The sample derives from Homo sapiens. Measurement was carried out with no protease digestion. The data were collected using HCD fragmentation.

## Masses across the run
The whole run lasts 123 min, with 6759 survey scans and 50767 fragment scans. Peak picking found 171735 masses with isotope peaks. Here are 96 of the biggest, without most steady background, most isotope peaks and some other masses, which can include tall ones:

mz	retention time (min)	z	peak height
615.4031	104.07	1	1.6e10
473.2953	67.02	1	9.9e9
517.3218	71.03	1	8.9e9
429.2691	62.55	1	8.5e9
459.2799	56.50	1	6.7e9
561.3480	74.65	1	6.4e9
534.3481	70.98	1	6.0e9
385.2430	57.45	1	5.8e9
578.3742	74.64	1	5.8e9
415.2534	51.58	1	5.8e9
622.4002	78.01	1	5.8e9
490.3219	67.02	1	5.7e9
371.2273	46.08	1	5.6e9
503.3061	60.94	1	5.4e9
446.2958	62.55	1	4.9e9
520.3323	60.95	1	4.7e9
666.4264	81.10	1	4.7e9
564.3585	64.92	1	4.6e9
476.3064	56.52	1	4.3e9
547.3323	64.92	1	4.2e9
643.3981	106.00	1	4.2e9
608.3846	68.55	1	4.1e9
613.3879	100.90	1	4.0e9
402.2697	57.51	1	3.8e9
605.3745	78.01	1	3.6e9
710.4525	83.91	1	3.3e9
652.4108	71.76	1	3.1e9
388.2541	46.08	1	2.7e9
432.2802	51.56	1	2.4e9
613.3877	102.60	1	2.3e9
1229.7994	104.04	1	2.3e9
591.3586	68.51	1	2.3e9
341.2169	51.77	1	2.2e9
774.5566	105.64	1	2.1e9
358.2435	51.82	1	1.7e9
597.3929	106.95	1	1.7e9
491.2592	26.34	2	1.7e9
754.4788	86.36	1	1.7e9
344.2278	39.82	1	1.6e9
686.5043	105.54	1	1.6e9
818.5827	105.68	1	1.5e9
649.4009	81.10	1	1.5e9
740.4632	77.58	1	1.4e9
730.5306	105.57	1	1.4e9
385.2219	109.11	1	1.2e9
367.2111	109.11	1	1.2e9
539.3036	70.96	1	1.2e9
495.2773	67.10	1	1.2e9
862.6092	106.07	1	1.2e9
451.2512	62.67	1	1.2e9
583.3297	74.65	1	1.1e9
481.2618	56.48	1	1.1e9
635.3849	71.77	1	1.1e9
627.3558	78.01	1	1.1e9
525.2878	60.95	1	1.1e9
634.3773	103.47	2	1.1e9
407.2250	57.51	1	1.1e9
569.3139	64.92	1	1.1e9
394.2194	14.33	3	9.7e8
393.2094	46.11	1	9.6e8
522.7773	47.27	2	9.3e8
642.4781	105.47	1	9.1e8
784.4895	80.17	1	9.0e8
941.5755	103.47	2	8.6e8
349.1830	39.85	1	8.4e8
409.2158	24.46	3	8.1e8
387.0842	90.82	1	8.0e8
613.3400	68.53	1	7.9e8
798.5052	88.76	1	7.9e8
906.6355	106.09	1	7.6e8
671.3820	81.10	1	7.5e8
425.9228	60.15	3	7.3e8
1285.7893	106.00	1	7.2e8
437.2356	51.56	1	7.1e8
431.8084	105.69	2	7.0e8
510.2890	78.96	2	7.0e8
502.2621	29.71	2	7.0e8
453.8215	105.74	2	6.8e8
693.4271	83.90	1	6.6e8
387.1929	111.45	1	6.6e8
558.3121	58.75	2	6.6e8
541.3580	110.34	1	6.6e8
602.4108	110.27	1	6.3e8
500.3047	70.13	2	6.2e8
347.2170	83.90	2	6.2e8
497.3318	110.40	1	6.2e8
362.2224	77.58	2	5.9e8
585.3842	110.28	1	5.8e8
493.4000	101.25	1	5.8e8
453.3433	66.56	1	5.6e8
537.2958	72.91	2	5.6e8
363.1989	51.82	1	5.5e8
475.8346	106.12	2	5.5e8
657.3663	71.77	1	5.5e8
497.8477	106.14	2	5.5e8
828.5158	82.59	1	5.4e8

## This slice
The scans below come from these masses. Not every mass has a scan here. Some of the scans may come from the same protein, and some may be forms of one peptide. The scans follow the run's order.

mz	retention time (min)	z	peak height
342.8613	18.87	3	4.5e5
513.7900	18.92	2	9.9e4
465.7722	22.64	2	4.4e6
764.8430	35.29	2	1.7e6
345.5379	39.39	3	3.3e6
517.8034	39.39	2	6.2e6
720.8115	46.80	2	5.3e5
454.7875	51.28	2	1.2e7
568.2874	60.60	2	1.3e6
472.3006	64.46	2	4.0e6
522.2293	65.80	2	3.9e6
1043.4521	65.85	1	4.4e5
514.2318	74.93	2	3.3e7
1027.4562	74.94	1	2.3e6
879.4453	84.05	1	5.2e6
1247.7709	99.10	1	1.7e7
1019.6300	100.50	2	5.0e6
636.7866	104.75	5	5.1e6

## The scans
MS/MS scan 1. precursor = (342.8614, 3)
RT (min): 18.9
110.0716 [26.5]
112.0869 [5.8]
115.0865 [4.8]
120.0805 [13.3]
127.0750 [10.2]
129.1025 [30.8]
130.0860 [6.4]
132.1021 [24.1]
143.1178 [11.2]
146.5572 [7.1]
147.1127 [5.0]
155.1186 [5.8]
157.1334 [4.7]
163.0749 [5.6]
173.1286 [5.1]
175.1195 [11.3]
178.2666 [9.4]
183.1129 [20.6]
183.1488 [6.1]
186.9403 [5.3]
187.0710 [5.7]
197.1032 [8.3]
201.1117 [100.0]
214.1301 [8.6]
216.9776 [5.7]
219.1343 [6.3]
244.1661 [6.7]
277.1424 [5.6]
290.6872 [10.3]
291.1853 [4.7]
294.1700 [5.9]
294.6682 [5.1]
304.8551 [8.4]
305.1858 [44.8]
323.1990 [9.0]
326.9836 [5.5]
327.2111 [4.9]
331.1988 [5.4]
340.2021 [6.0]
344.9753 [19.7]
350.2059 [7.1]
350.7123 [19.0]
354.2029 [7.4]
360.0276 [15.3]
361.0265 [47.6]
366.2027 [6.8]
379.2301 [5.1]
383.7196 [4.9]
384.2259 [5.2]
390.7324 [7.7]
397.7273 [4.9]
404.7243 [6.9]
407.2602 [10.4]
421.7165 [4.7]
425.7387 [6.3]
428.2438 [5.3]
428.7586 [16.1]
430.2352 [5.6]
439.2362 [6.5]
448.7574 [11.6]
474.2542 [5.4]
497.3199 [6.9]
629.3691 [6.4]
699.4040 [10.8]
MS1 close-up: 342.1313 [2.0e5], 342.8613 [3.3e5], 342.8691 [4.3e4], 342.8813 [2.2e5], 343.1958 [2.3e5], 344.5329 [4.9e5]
Ions assigned: 132.10 is y1 +L | 219.13 is y2 +S | 294.17 is b2 +HR | 354.20 is b6^2 | 404.72 is b7^2 +T | 277.14 is b2-NH3 | 439.24 is b8-H2O^2 | 110.07 is H immonium | 112.09 is R-NH3 immonium
First choice: HRKVGETSL
Estimated probability: 90%
From: Centrosome-associated protein CEP250 (CEP250, Q9BV73)

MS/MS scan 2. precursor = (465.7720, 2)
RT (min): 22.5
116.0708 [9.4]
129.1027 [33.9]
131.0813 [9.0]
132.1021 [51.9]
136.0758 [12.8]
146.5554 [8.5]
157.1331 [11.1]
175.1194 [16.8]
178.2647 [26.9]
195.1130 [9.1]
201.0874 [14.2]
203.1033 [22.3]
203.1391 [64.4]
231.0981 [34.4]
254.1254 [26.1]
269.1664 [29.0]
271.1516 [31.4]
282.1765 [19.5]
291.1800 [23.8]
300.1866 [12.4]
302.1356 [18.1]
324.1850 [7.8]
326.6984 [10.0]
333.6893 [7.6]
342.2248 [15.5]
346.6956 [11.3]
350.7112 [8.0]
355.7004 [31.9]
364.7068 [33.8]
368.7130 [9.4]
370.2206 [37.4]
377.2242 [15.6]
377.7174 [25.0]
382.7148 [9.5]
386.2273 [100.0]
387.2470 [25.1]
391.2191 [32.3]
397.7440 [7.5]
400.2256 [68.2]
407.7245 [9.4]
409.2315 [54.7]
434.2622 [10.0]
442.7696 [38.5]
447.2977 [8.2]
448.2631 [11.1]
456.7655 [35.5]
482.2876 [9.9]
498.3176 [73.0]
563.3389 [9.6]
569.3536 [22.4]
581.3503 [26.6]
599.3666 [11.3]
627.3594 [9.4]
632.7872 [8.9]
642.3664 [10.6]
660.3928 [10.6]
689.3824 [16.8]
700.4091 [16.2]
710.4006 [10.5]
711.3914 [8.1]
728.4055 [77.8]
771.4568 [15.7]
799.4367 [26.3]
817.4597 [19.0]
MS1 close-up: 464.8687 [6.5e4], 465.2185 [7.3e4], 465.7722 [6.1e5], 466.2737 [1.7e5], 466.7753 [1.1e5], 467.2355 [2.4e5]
Ions assigned: 132.10 is y1 +L | 203.14 is y2 +A | 660.39 is y6 | 271.15 is b2 +NR | 370.22 is b3 +V | 498.32 is b4 +K | 599.37 is b5 +T | 300.19 is b5^2 | 728.41 is b6 +E | 364.71 is b6^2 | 799.44 is b7 +A | 400.23 is b7^2 | 254.13 is b2-NH3 | 581.35 is b5-H2O | 291.18 is b5-H2O^2 | 710.40 is b6-H2O | 355.70 is b6-H2O^2 | 391.22 is b7-H2O^2 | 342.22 is a3 | 700.41 is a6 | 456.77 is p-H2O^2 | 201.09 is internal-EA | 203.10 is internal-TE-CO | 231.10 is internal-TE | 302.14 is internal-TEA
First choice: NRVKTEAL
Estimated probability: 99%
From: PI-PLC X domain-containing protein 1 (PLCXD1, Q9NUJ7)

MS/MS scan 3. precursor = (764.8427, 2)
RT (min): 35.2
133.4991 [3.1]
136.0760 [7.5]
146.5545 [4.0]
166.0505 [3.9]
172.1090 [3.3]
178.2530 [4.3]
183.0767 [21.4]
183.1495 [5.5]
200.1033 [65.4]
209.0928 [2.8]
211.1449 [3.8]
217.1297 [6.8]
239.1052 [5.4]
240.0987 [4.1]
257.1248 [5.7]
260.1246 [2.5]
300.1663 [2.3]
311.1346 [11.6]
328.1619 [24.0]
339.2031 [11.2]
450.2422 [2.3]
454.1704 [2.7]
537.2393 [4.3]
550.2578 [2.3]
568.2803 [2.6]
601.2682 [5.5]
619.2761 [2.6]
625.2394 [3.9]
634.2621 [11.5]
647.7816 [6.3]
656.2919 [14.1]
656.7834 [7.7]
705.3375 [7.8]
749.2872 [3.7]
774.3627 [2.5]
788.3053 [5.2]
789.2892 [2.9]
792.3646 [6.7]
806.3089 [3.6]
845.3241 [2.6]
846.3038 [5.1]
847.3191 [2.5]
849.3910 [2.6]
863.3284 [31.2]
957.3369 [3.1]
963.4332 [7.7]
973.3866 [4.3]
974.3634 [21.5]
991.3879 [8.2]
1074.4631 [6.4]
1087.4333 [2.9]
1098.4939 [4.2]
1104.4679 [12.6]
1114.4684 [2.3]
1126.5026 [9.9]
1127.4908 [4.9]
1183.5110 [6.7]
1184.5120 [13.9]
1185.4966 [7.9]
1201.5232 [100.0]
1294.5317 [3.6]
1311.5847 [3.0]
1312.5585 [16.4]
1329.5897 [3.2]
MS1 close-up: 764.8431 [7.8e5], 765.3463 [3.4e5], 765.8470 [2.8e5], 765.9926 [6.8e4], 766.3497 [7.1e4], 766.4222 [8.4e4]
Ions assigned: 239.11 is y2 +YG | 634.26 is y6 | 749.29 is y7 +D | 806.31 is y8 +G | 863.33 is y9 +G | 991.39 is y10 +Q | 1104.47 is y11 +L | 1201.52 is y12 +P | 601.27 is y12^2 | 1329.59 is y13 +Q | 200.10 is b2 +AQ | 328.16 is b3 +Q | 788.31 is y8-H2O | 789.29 is y8-NH3 | 845.32 is y9-H2O | 846.30 is y9-NH3 | 973.39 is y10-H2O | 974.36 is y10-NH3 | 1087.43 is y11-NH3 | 1183.51 is y12-H2O | 1184.51 is y12-NH3 | 1311.58 is y13-H2O | 1312.56 is y13-NH3 | 656.29 is y13-H2O^2 | 656.78 is y13-NH3^2 | 183.08 is b2-NH3 | 311.13 is b3-NH3 | 172.11 is a2 | 300.17 is a3 | 183.15 is internal-PL-CO | 211.14 is internal-PL | 257.12 is internal-QQ | 339.20 is internal-QPL | 136.08 is Y immonium
First choice: AQQPLQGGDHSGNYG
Estimated probability: 99%
From: Heterogeneous nuclear ribonucleoprotein Q (SYNCRIP, O60506)

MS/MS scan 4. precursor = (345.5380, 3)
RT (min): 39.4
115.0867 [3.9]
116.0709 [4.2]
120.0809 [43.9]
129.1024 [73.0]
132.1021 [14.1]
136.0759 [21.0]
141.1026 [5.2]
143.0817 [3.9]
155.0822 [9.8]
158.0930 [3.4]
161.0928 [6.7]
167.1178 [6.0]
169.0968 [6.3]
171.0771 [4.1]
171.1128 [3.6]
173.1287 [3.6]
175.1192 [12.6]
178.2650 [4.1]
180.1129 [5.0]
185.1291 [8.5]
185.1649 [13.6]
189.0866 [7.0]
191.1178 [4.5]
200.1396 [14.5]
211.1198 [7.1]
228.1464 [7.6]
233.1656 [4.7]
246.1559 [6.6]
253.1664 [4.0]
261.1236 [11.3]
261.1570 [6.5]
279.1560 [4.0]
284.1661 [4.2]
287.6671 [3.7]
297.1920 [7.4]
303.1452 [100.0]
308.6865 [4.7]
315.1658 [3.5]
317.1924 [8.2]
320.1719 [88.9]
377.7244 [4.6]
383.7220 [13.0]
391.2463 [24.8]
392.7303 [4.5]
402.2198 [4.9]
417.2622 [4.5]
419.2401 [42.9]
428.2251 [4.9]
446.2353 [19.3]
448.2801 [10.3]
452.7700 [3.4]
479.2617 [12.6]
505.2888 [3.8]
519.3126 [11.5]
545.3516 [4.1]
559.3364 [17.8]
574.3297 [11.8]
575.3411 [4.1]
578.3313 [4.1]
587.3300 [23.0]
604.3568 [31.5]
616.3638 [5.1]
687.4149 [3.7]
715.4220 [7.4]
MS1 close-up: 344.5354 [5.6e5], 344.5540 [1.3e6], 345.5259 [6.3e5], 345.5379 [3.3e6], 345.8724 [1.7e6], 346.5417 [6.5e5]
Ions assigned: 132.10 is y1 +L | 448.28 is y4 +KST | 519.31 is y5 +A | 616.36 is y6 +P | 308.69 is y6^2 | 320.17 is b2 +YR | 419.24 is b3 +V | 587.33 is b5 +PA | 715.42 is b6 +K | 303.15 is b2-NH3 | 392.73 is b7-H2O^2 | 391.25 is a3 | 559.34 is a5 | 141.10 is internal-PA-CO | 161.09 is internal-ST-CO | 169.10 is internal-PA | 171.08 is internal-ST-H2O | 189.09 is internal-ST | 200.14 is internal-AK | 297.19 is internal-PAK | 136.08 is Y immonium
First choice: YRVPAKSTL
Estimated probability: 99%
From: Tetratricopeptide repeat protein 4 (TTC4, O95801)

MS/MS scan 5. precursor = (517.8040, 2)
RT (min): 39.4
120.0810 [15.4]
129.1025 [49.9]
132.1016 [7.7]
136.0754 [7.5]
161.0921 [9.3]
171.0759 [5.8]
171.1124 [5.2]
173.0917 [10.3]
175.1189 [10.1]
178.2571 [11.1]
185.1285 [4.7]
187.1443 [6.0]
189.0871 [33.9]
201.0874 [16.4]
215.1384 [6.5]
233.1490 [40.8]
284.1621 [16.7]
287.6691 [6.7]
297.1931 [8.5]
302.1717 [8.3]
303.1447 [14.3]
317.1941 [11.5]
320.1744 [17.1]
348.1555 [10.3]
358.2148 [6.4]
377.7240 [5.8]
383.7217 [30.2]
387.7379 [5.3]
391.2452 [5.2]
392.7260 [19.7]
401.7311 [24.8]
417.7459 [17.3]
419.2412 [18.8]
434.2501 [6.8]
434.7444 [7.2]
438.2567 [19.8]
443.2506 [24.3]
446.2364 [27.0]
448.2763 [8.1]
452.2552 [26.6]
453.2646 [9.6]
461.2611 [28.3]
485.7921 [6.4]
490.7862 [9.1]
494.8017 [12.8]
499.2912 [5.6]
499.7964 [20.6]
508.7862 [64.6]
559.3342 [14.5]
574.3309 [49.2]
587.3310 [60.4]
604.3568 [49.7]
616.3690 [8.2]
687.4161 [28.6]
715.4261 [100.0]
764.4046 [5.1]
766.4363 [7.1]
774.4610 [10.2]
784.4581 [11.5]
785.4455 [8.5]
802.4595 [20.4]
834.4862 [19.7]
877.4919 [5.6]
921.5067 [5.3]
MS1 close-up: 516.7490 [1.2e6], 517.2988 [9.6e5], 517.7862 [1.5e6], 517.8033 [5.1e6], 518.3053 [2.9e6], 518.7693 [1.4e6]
The same neutral mass as scan 4, at another charge and at about the same time. Shared peaks include that scan's b2, b3, b5, b6, y1, y4 and y6.
Ions assigned: 132.10 is y1 +L | 233.15 is y2 +T | 448.28 is y4 +KS | 616.37 is y6 +PA | 320.17 is b2 +YR | 419.24 is b3 +V | 587.33 is b5 +PA | 715.43 is b6 +K | 358.21 is b6^2 | 802.46 is b7 +S | 401.73 is b7^2 | 452.26 is b8^2 +T | 215.14 is y2-H2O | 302.17 is y3-H2O | 303.14 is b2-NH3 | 784.46 is b7-H2O | 392.73 is b7-H2O^2 | 443.25 is b8-H2O^2 | 391.25 is a3 | 559.33 is a5 | 774.46 is a7 | 297.19 is internal-PAK | 136.08 is Y immonium
First choice: YRVPAKSTL
Estimated probability: 99%
From: Tetratricopeptide repeat protein 4 (TTC4, O95801)

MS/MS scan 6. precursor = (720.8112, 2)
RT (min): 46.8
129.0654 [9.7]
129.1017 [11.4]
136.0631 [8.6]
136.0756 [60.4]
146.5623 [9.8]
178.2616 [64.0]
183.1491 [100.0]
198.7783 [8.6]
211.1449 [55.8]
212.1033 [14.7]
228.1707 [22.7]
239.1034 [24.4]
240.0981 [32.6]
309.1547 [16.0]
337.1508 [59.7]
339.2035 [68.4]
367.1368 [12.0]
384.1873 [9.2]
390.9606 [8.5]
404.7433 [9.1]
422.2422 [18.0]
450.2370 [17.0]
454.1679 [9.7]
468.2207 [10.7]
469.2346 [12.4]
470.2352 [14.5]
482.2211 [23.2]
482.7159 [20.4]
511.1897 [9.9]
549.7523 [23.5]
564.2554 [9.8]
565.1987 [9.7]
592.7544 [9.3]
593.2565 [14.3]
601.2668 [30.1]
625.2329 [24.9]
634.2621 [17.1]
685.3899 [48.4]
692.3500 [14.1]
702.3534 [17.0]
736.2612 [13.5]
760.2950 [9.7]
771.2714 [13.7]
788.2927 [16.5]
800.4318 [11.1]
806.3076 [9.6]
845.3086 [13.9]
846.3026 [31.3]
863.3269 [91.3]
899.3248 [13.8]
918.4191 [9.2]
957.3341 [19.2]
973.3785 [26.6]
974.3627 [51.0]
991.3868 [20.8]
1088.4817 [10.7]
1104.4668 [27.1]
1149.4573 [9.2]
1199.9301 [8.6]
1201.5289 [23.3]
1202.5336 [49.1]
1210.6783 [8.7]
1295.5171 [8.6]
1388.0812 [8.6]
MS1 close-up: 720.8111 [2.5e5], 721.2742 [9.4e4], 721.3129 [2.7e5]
Relative to scan 3, the neutral mass is about 88.06 Da lighter. Shared peaks include scan 3's y2, y6, y8, y9, y10, y11, y12 and y12^2. Moved by the same mass: that scan's b3 to 240.10 (b2 here).
Ions assigned: 239.10 is y2 +YG | 634.26 is y6 | 806.31 is y8 +GD | 863.33 is y9 +G | 991.39 is y10 +Q | 1104.47 is y11 +L | 1201.53 is y12 +P | 601.27 is y12^2 | 240.10 is b2 +[Gln->pyro-Glu]-QQ | 337.15 is b3 +P | 450.24 is b4 +L | 692.35 is b7 +QGG | 1088.48 is b11 | 1202.53 is b12 +N | 788.29 is y8-H2O | 845.31 is y9-H2O | 846.30 is y9-NH3 | 973.38 is y10-H2O | 974.36 is y10-NH3 | 592.75 is b12-H2O^2 | 593.26 is b12-NH3^2 | 212.10 is a2 | 309.15 is a3 | 422.24 is a4 | 183.15 is internal-PL-CO | 211.14 is internal-PL | 339.20 is internal-QPL | 367.14 is internal-GGDH | 136.08 is Y immonium
First choice: [Gln->pyro-Glu]-QQPLQGGDHSGNYG
Estimated probability: 99%
From: Heterogeneous nuclear ribonucleoprotein Q (SYNCRIP, O60506)

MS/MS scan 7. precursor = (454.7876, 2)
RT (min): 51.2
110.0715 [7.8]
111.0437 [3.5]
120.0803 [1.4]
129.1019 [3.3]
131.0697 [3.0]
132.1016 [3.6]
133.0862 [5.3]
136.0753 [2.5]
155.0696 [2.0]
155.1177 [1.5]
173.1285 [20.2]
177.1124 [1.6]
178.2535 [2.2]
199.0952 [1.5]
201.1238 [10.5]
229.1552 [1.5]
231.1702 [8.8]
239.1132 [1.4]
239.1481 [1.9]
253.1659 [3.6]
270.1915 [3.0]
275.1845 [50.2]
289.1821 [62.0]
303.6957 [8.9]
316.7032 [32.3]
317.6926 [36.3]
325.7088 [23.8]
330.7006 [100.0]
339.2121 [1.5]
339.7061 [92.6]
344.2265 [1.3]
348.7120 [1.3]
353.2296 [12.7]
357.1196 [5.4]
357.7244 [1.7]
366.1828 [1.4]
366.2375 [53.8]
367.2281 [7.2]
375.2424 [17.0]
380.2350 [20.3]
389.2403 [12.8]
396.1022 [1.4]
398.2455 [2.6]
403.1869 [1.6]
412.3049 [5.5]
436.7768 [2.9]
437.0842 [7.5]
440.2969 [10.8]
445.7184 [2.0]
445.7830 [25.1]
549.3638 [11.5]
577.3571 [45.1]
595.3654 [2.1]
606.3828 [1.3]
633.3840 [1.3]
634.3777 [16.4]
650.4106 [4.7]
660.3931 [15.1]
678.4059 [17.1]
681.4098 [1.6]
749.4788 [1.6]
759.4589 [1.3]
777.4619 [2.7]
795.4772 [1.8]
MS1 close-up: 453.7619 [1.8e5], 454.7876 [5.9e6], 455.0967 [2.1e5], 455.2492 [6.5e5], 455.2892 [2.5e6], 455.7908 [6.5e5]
Ions assigned: 132.10 is y1 +L | 231.17 is y2 +V | 795.48 is y7 | 398.25 is y7^2 | 270.19 is b2 +LR | 440.30 is b4 +GL | 577.36 is b5 +H | 289.18 is b5^2 | 678.41 is b6 +T | 339.71 is b6^2 | 389.24 is b7^2 +V | 253.17 is b2-NH3 | 660.39 is b6-H2O | 330.70 is b6-H2O^2 | 759.46 is b7-H2O | 380.24 is b7-H2O^2 | 412.30 is a4 | 549.36 is a5 | 650.41 is a6 | 445.78 is p-H2O^2 | 173.13 is internal-TV-CO | 201.12 is internal-TV | 239.11 is internal-HT | 110.07 is H immonium
First choice: LRGLHTVL
Estimated probability: 99%
From: Mid1-interacting protein 1 (MID1IP1, Q9NPA3)

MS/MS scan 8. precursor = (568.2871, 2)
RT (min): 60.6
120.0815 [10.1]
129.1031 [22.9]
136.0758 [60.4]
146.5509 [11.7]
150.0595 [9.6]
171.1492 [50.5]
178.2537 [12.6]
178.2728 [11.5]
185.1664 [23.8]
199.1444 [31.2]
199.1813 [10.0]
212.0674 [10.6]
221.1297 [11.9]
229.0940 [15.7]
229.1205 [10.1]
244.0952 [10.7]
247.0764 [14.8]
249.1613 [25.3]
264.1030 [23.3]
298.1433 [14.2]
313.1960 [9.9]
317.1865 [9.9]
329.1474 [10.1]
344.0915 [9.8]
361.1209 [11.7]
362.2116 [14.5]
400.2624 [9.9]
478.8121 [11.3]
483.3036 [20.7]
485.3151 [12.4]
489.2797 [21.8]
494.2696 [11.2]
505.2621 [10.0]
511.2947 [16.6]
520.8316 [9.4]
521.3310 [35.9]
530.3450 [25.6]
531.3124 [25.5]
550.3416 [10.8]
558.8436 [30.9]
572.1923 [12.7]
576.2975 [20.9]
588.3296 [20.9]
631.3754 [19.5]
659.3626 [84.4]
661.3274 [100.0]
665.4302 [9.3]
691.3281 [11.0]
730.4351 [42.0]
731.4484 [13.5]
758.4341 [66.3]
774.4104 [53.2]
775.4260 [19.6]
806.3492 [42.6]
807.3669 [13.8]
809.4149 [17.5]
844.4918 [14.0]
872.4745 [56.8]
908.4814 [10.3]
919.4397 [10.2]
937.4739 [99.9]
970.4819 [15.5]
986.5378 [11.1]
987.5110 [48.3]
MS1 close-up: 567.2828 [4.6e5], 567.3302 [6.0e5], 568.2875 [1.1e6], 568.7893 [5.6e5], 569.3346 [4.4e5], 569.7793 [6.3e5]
Ions assigned: 150.06 is y1 +M | 264.10 is y2 +N | 531.31 is b4 | 588.33 is b5 +G | 659.36 is b6 +A | 758.43 is b7 +V | 872.47 is b8 +N | 247.08 is y2-NH3 | 361.12 is y3-NH3 | 631.38 is a6 | 120.08 is F immonium
First choice: NRFIGAVNNM
Estimated probability: 99%
From: Mid1-interacting protein 1 (MID1IP1, Q9NPA3)

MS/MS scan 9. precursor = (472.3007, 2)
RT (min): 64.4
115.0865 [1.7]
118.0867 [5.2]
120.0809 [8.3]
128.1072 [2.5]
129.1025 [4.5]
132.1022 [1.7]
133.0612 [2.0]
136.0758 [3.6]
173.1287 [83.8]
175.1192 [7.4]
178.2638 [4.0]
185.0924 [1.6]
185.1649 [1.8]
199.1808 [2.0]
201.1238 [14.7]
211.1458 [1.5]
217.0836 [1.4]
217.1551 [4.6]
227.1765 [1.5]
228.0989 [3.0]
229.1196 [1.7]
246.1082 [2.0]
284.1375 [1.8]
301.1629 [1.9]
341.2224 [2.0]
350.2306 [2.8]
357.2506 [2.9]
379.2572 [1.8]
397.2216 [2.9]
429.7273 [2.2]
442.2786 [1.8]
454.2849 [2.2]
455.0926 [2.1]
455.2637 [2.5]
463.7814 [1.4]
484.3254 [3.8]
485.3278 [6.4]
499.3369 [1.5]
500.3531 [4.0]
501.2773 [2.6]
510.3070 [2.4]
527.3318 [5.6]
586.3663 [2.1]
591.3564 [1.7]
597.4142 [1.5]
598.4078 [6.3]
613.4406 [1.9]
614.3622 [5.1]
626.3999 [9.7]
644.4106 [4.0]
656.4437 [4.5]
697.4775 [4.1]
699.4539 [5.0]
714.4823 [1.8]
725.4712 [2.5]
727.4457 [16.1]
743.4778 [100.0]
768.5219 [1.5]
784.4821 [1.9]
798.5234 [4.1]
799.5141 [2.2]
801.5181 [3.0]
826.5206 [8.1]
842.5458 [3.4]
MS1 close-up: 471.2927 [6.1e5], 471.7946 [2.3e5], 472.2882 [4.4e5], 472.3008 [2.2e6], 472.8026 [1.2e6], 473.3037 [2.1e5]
Ions assigned: 118.09 is y1 +V | 217.16 is y2 +V | 656.44 is y6 | 743.48 is y7 +S | 842.55 is y8 +V | 201.12 is b2 +TV | 501.28 is b5 +SGR | 614.36 is b6 +I | 727.45 is b7 +L | 826.52 is b8 +V | 725.47 is y7-H2O | 173.13 is a2 | 586.37 is a6 | 699.45 is a7 | 798.52 is a8 | 199.18 is internal-IL-CO | 227.18 is internal-IL | 301.16 is internal-SGR
First choice: TVSGRILVV
Estimated probability: 99%
From: EKC/KEOPS complex subunit LAGE3 (LAGE3, Q14657)

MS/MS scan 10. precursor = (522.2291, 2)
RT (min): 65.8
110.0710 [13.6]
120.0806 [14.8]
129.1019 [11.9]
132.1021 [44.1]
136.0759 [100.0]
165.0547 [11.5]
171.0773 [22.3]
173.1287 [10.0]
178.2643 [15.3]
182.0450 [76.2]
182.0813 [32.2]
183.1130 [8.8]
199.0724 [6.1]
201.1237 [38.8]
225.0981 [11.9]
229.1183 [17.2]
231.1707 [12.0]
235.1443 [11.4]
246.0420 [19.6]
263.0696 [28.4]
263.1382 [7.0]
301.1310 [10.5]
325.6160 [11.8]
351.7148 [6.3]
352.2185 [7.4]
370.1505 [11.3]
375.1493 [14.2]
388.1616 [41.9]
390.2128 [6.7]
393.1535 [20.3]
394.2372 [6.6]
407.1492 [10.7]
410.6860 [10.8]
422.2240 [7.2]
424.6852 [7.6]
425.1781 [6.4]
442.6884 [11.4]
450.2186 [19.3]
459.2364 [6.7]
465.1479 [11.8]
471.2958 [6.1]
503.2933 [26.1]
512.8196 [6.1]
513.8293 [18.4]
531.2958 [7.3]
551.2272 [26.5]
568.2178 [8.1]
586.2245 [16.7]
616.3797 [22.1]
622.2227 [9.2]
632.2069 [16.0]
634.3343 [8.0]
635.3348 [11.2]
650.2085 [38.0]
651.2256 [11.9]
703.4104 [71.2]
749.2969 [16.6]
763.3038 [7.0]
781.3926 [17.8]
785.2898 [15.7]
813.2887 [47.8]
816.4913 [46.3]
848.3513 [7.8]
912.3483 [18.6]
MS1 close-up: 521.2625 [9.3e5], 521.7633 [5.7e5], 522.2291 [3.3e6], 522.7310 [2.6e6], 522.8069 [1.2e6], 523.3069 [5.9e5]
Ions assigned: 132.10 is y1 +L | 231.17 is y2 +V | 394.24 is y3 +Y | 531.30 is y4 +H | 781.39 is y6 +YS | 263.07 is b2 +DM[Oxidation] | 325.62 is b5^2 +YSH | 813.29 is b6 +Y | 407.15 is b6^2 | 912.35 is b7 +V | 199.07 is b2-CH4SO | 586.22 is b5-CH4SO | 632.21 is b5-H2O | 785.29 is a6 | 370.15 is internal-YSH-H2O | 388.16 is internal-YSH | 551.23 is internal-YSHY | 110.07 is H immonium | 136.08 is Y immonium
First choice: DM[Oxidation]YSHYVL
Estimated probability: 99%
From: Mid1-interacting protein 1 (MID1IP1, Q9NPA3)
Probably mixed in: EVISLINTR, 2+, precursor 522.81. Ions: 229.12 is b2 | 390.21 is y3 | 503.29 is y4 | 616.38 is y5 | 703.41 is y6 | 816.49 is y7

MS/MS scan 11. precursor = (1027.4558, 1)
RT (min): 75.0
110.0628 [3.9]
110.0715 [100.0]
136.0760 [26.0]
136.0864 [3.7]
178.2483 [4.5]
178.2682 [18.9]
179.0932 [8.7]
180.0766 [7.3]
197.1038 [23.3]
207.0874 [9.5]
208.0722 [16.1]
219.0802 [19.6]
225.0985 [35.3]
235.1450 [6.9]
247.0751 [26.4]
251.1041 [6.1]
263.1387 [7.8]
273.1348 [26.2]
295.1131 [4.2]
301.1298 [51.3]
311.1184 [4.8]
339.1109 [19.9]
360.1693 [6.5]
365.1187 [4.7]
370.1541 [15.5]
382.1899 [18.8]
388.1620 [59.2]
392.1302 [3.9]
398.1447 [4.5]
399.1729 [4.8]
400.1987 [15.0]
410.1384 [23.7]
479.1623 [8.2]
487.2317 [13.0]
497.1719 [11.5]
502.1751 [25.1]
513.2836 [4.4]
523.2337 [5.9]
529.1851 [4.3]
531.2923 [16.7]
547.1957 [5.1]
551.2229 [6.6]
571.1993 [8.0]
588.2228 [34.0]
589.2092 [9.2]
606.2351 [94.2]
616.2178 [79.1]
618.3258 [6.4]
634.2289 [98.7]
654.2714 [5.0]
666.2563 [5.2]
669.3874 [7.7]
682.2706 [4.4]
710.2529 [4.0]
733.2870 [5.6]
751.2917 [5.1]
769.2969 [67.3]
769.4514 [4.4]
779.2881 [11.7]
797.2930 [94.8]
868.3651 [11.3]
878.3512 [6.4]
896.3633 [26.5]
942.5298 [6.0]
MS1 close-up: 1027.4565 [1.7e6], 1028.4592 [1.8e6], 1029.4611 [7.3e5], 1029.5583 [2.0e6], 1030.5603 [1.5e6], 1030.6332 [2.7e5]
Compared with scan 10, the neutral mass is about 16.00 Da lighter. The peaks in common include scan 10's y4. Moved by the same mass: that scan's b2 to 247.08, b6 to 797.29, b7 to 896.36.
Ions assigned: 531.29 is y4 | 618.33 is y5 +S | 247.08 is b2 +DM | 410.14 is b3 +Y | 497.17 is b4 +S | 634.23 is b5 +H | 797.29 is b6 +Y | 896.36 is b7 +V | 513.28 is y4-H2O | 479.16 is b4-H2O | 616.22 is b5-H2O | 779.29 is b6-H2O | 878.35 is b7-H2O | 219.08 is a2 | 606.24 is a5 | 769.30 is a6 | 868.37 is a7 | 197.10 is internal-SH-CO | 207.09 is internal-SH-H2O | 225.10 is internal-SH | 235.15 is internal-YV-CO | 251.10 is internal-YS | 263.14 is internal-YV | 273.13 is internal-HY-CO | 295.11 is internal-MY | 301.13 is internal-HY | 370.15 is internal-YSH-H2O | 388.16 is internal-YSH | 400.20 is internal-HYV | 487.23 is internal-SHYV | 551.22 is internal-YSHY | 110.07 is H immonium | 136.08 is Y immonium
First choice: DMYSHYVL
Estimated probability: 99%
From: Mid1-interacting protein 1 (MID1IP1, Q9NPA3)

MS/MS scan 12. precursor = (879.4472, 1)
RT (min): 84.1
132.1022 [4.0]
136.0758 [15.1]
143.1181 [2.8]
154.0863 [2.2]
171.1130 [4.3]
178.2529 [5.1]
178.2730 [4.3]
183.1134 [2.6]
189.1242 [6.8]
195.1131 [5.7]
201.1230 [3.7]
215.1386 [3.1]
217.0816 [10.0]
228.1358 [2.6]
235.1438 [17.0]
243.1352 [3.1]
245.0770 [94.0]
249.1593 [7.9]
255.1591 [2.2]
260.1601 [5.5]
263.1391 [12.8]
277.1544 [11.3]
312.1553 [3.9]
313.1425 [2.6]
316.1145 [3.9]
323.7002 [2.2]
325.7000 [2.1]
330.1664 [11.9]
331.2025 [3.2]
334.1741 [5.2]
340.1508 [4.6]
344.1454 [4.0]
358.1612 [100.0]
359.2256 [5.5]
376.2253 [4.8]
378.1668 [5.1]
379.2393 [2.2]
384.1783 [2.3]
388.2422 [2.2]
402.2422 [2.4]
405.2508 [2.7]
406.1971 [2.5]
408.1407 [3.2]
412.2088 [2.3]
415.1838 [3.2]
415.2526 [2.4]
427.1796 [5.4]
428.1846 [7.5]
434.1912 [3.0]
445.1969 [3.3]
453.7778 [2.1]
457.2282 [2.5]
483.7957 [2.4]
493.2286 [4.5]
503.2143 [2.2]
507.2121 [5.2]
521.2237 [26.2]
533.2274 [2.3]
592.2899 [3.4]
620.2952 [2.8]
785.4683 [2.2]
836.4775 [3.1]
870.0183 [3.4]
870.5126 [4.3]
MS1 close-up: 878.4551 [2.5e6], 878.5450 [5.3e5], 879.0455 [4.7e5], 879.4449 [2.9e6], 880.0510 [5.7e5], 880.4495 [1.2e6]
Ions assigned: 132.10 is y1 +L | 189.12 is y2 +G | 260.16 is y3 +A | 359.23 is y4 +V | 245.08 is b2 +DE | 358.16 is b3 +I | 521.22 is b4 +Y | 620.30 is b5 +V | 171.11 is y2-H2O | 503.21 is b4-H2O | 217.08 is a2 | 330.17 is a3 | 493.23 is a4 | 215.14 is internal-EI-CO | 228.14 is internal-VAG | 235.14 is internal-YV-CO | 243.14 is internal-EI | 249.16 is internal-IY-CO | 263.14 is internal-YV | 277.15 is internal-IY | 334.17 is internal-YVA | 376.23 is internal-IYV | 406.20 is internal-EIY | 136.08 is Y immonium
First choice: DEIYVAGL
Estimated probability: 99%
From: Heterogeneous nuclear ribonucleoprotein Q (SYNCRIP, O60506)

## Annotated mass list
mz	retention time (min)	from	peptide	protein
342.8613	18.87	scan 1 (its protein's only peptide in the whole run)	HRKVGETSL	CEP250 (rests on one peptide)
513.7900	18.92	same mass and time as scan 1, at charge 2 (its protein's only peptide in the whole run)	HRKVGETSL	CEP250 (rests on one peptide)
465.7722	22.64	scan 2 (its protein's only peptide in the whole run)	NRVKTEAL	PLCXD1 (rests on one peptide)
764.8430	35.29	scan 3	AQQPLQGGDHSGNYG	SYNCRIP
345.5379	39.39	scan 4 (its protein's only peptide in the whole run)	YRVPAKSTL	TTC4 (rests on one peptide)
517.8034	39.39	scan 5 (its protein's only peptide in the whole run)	YRVPAKSTL	TTC4 (rests on one peptide)
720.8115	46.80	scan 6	[Gln->pyro-Glu]-QQPLQGGDHSGNYG	SYNCRIP
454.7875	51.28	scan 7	LRGLHTVL	MID1IP1
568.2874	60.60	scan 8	NRFIGAVNNM	MID1IP1
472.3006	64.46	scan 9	TVSGRILVV	LAGE3
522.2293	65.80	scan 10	DM[Oxidation]YSHYVL	MID1IP1
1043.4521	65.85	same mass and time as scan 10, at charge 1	DM[Oxidation]YSHYVL	MID1IP1
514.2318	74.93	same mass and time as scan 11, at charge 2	DMYSHYVL	MID1IP1
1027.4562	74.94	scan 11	DMYSHYVL	MID1IP1
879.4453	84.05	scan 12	DEIYVAGL	SYNCRIP
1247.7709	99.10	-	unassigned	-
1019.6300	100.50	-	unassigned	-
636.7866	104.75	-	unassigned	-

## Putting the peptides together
- Scans 3, 6 and 12: 3 peptides of Heterogeneous nuclear ribonucleoprotein Q (SYNCRIP, O60506). These scans cover residues 44-51 and 591-605 of its 623 residues.
- Scans 7, 8, 10 and 11: 3 peptides of Mid1-interacting protein 1 (MID1IP1, Q9NPA3). These scans cover residues 19-28, 86-93 and 151-158 of its 183 residues.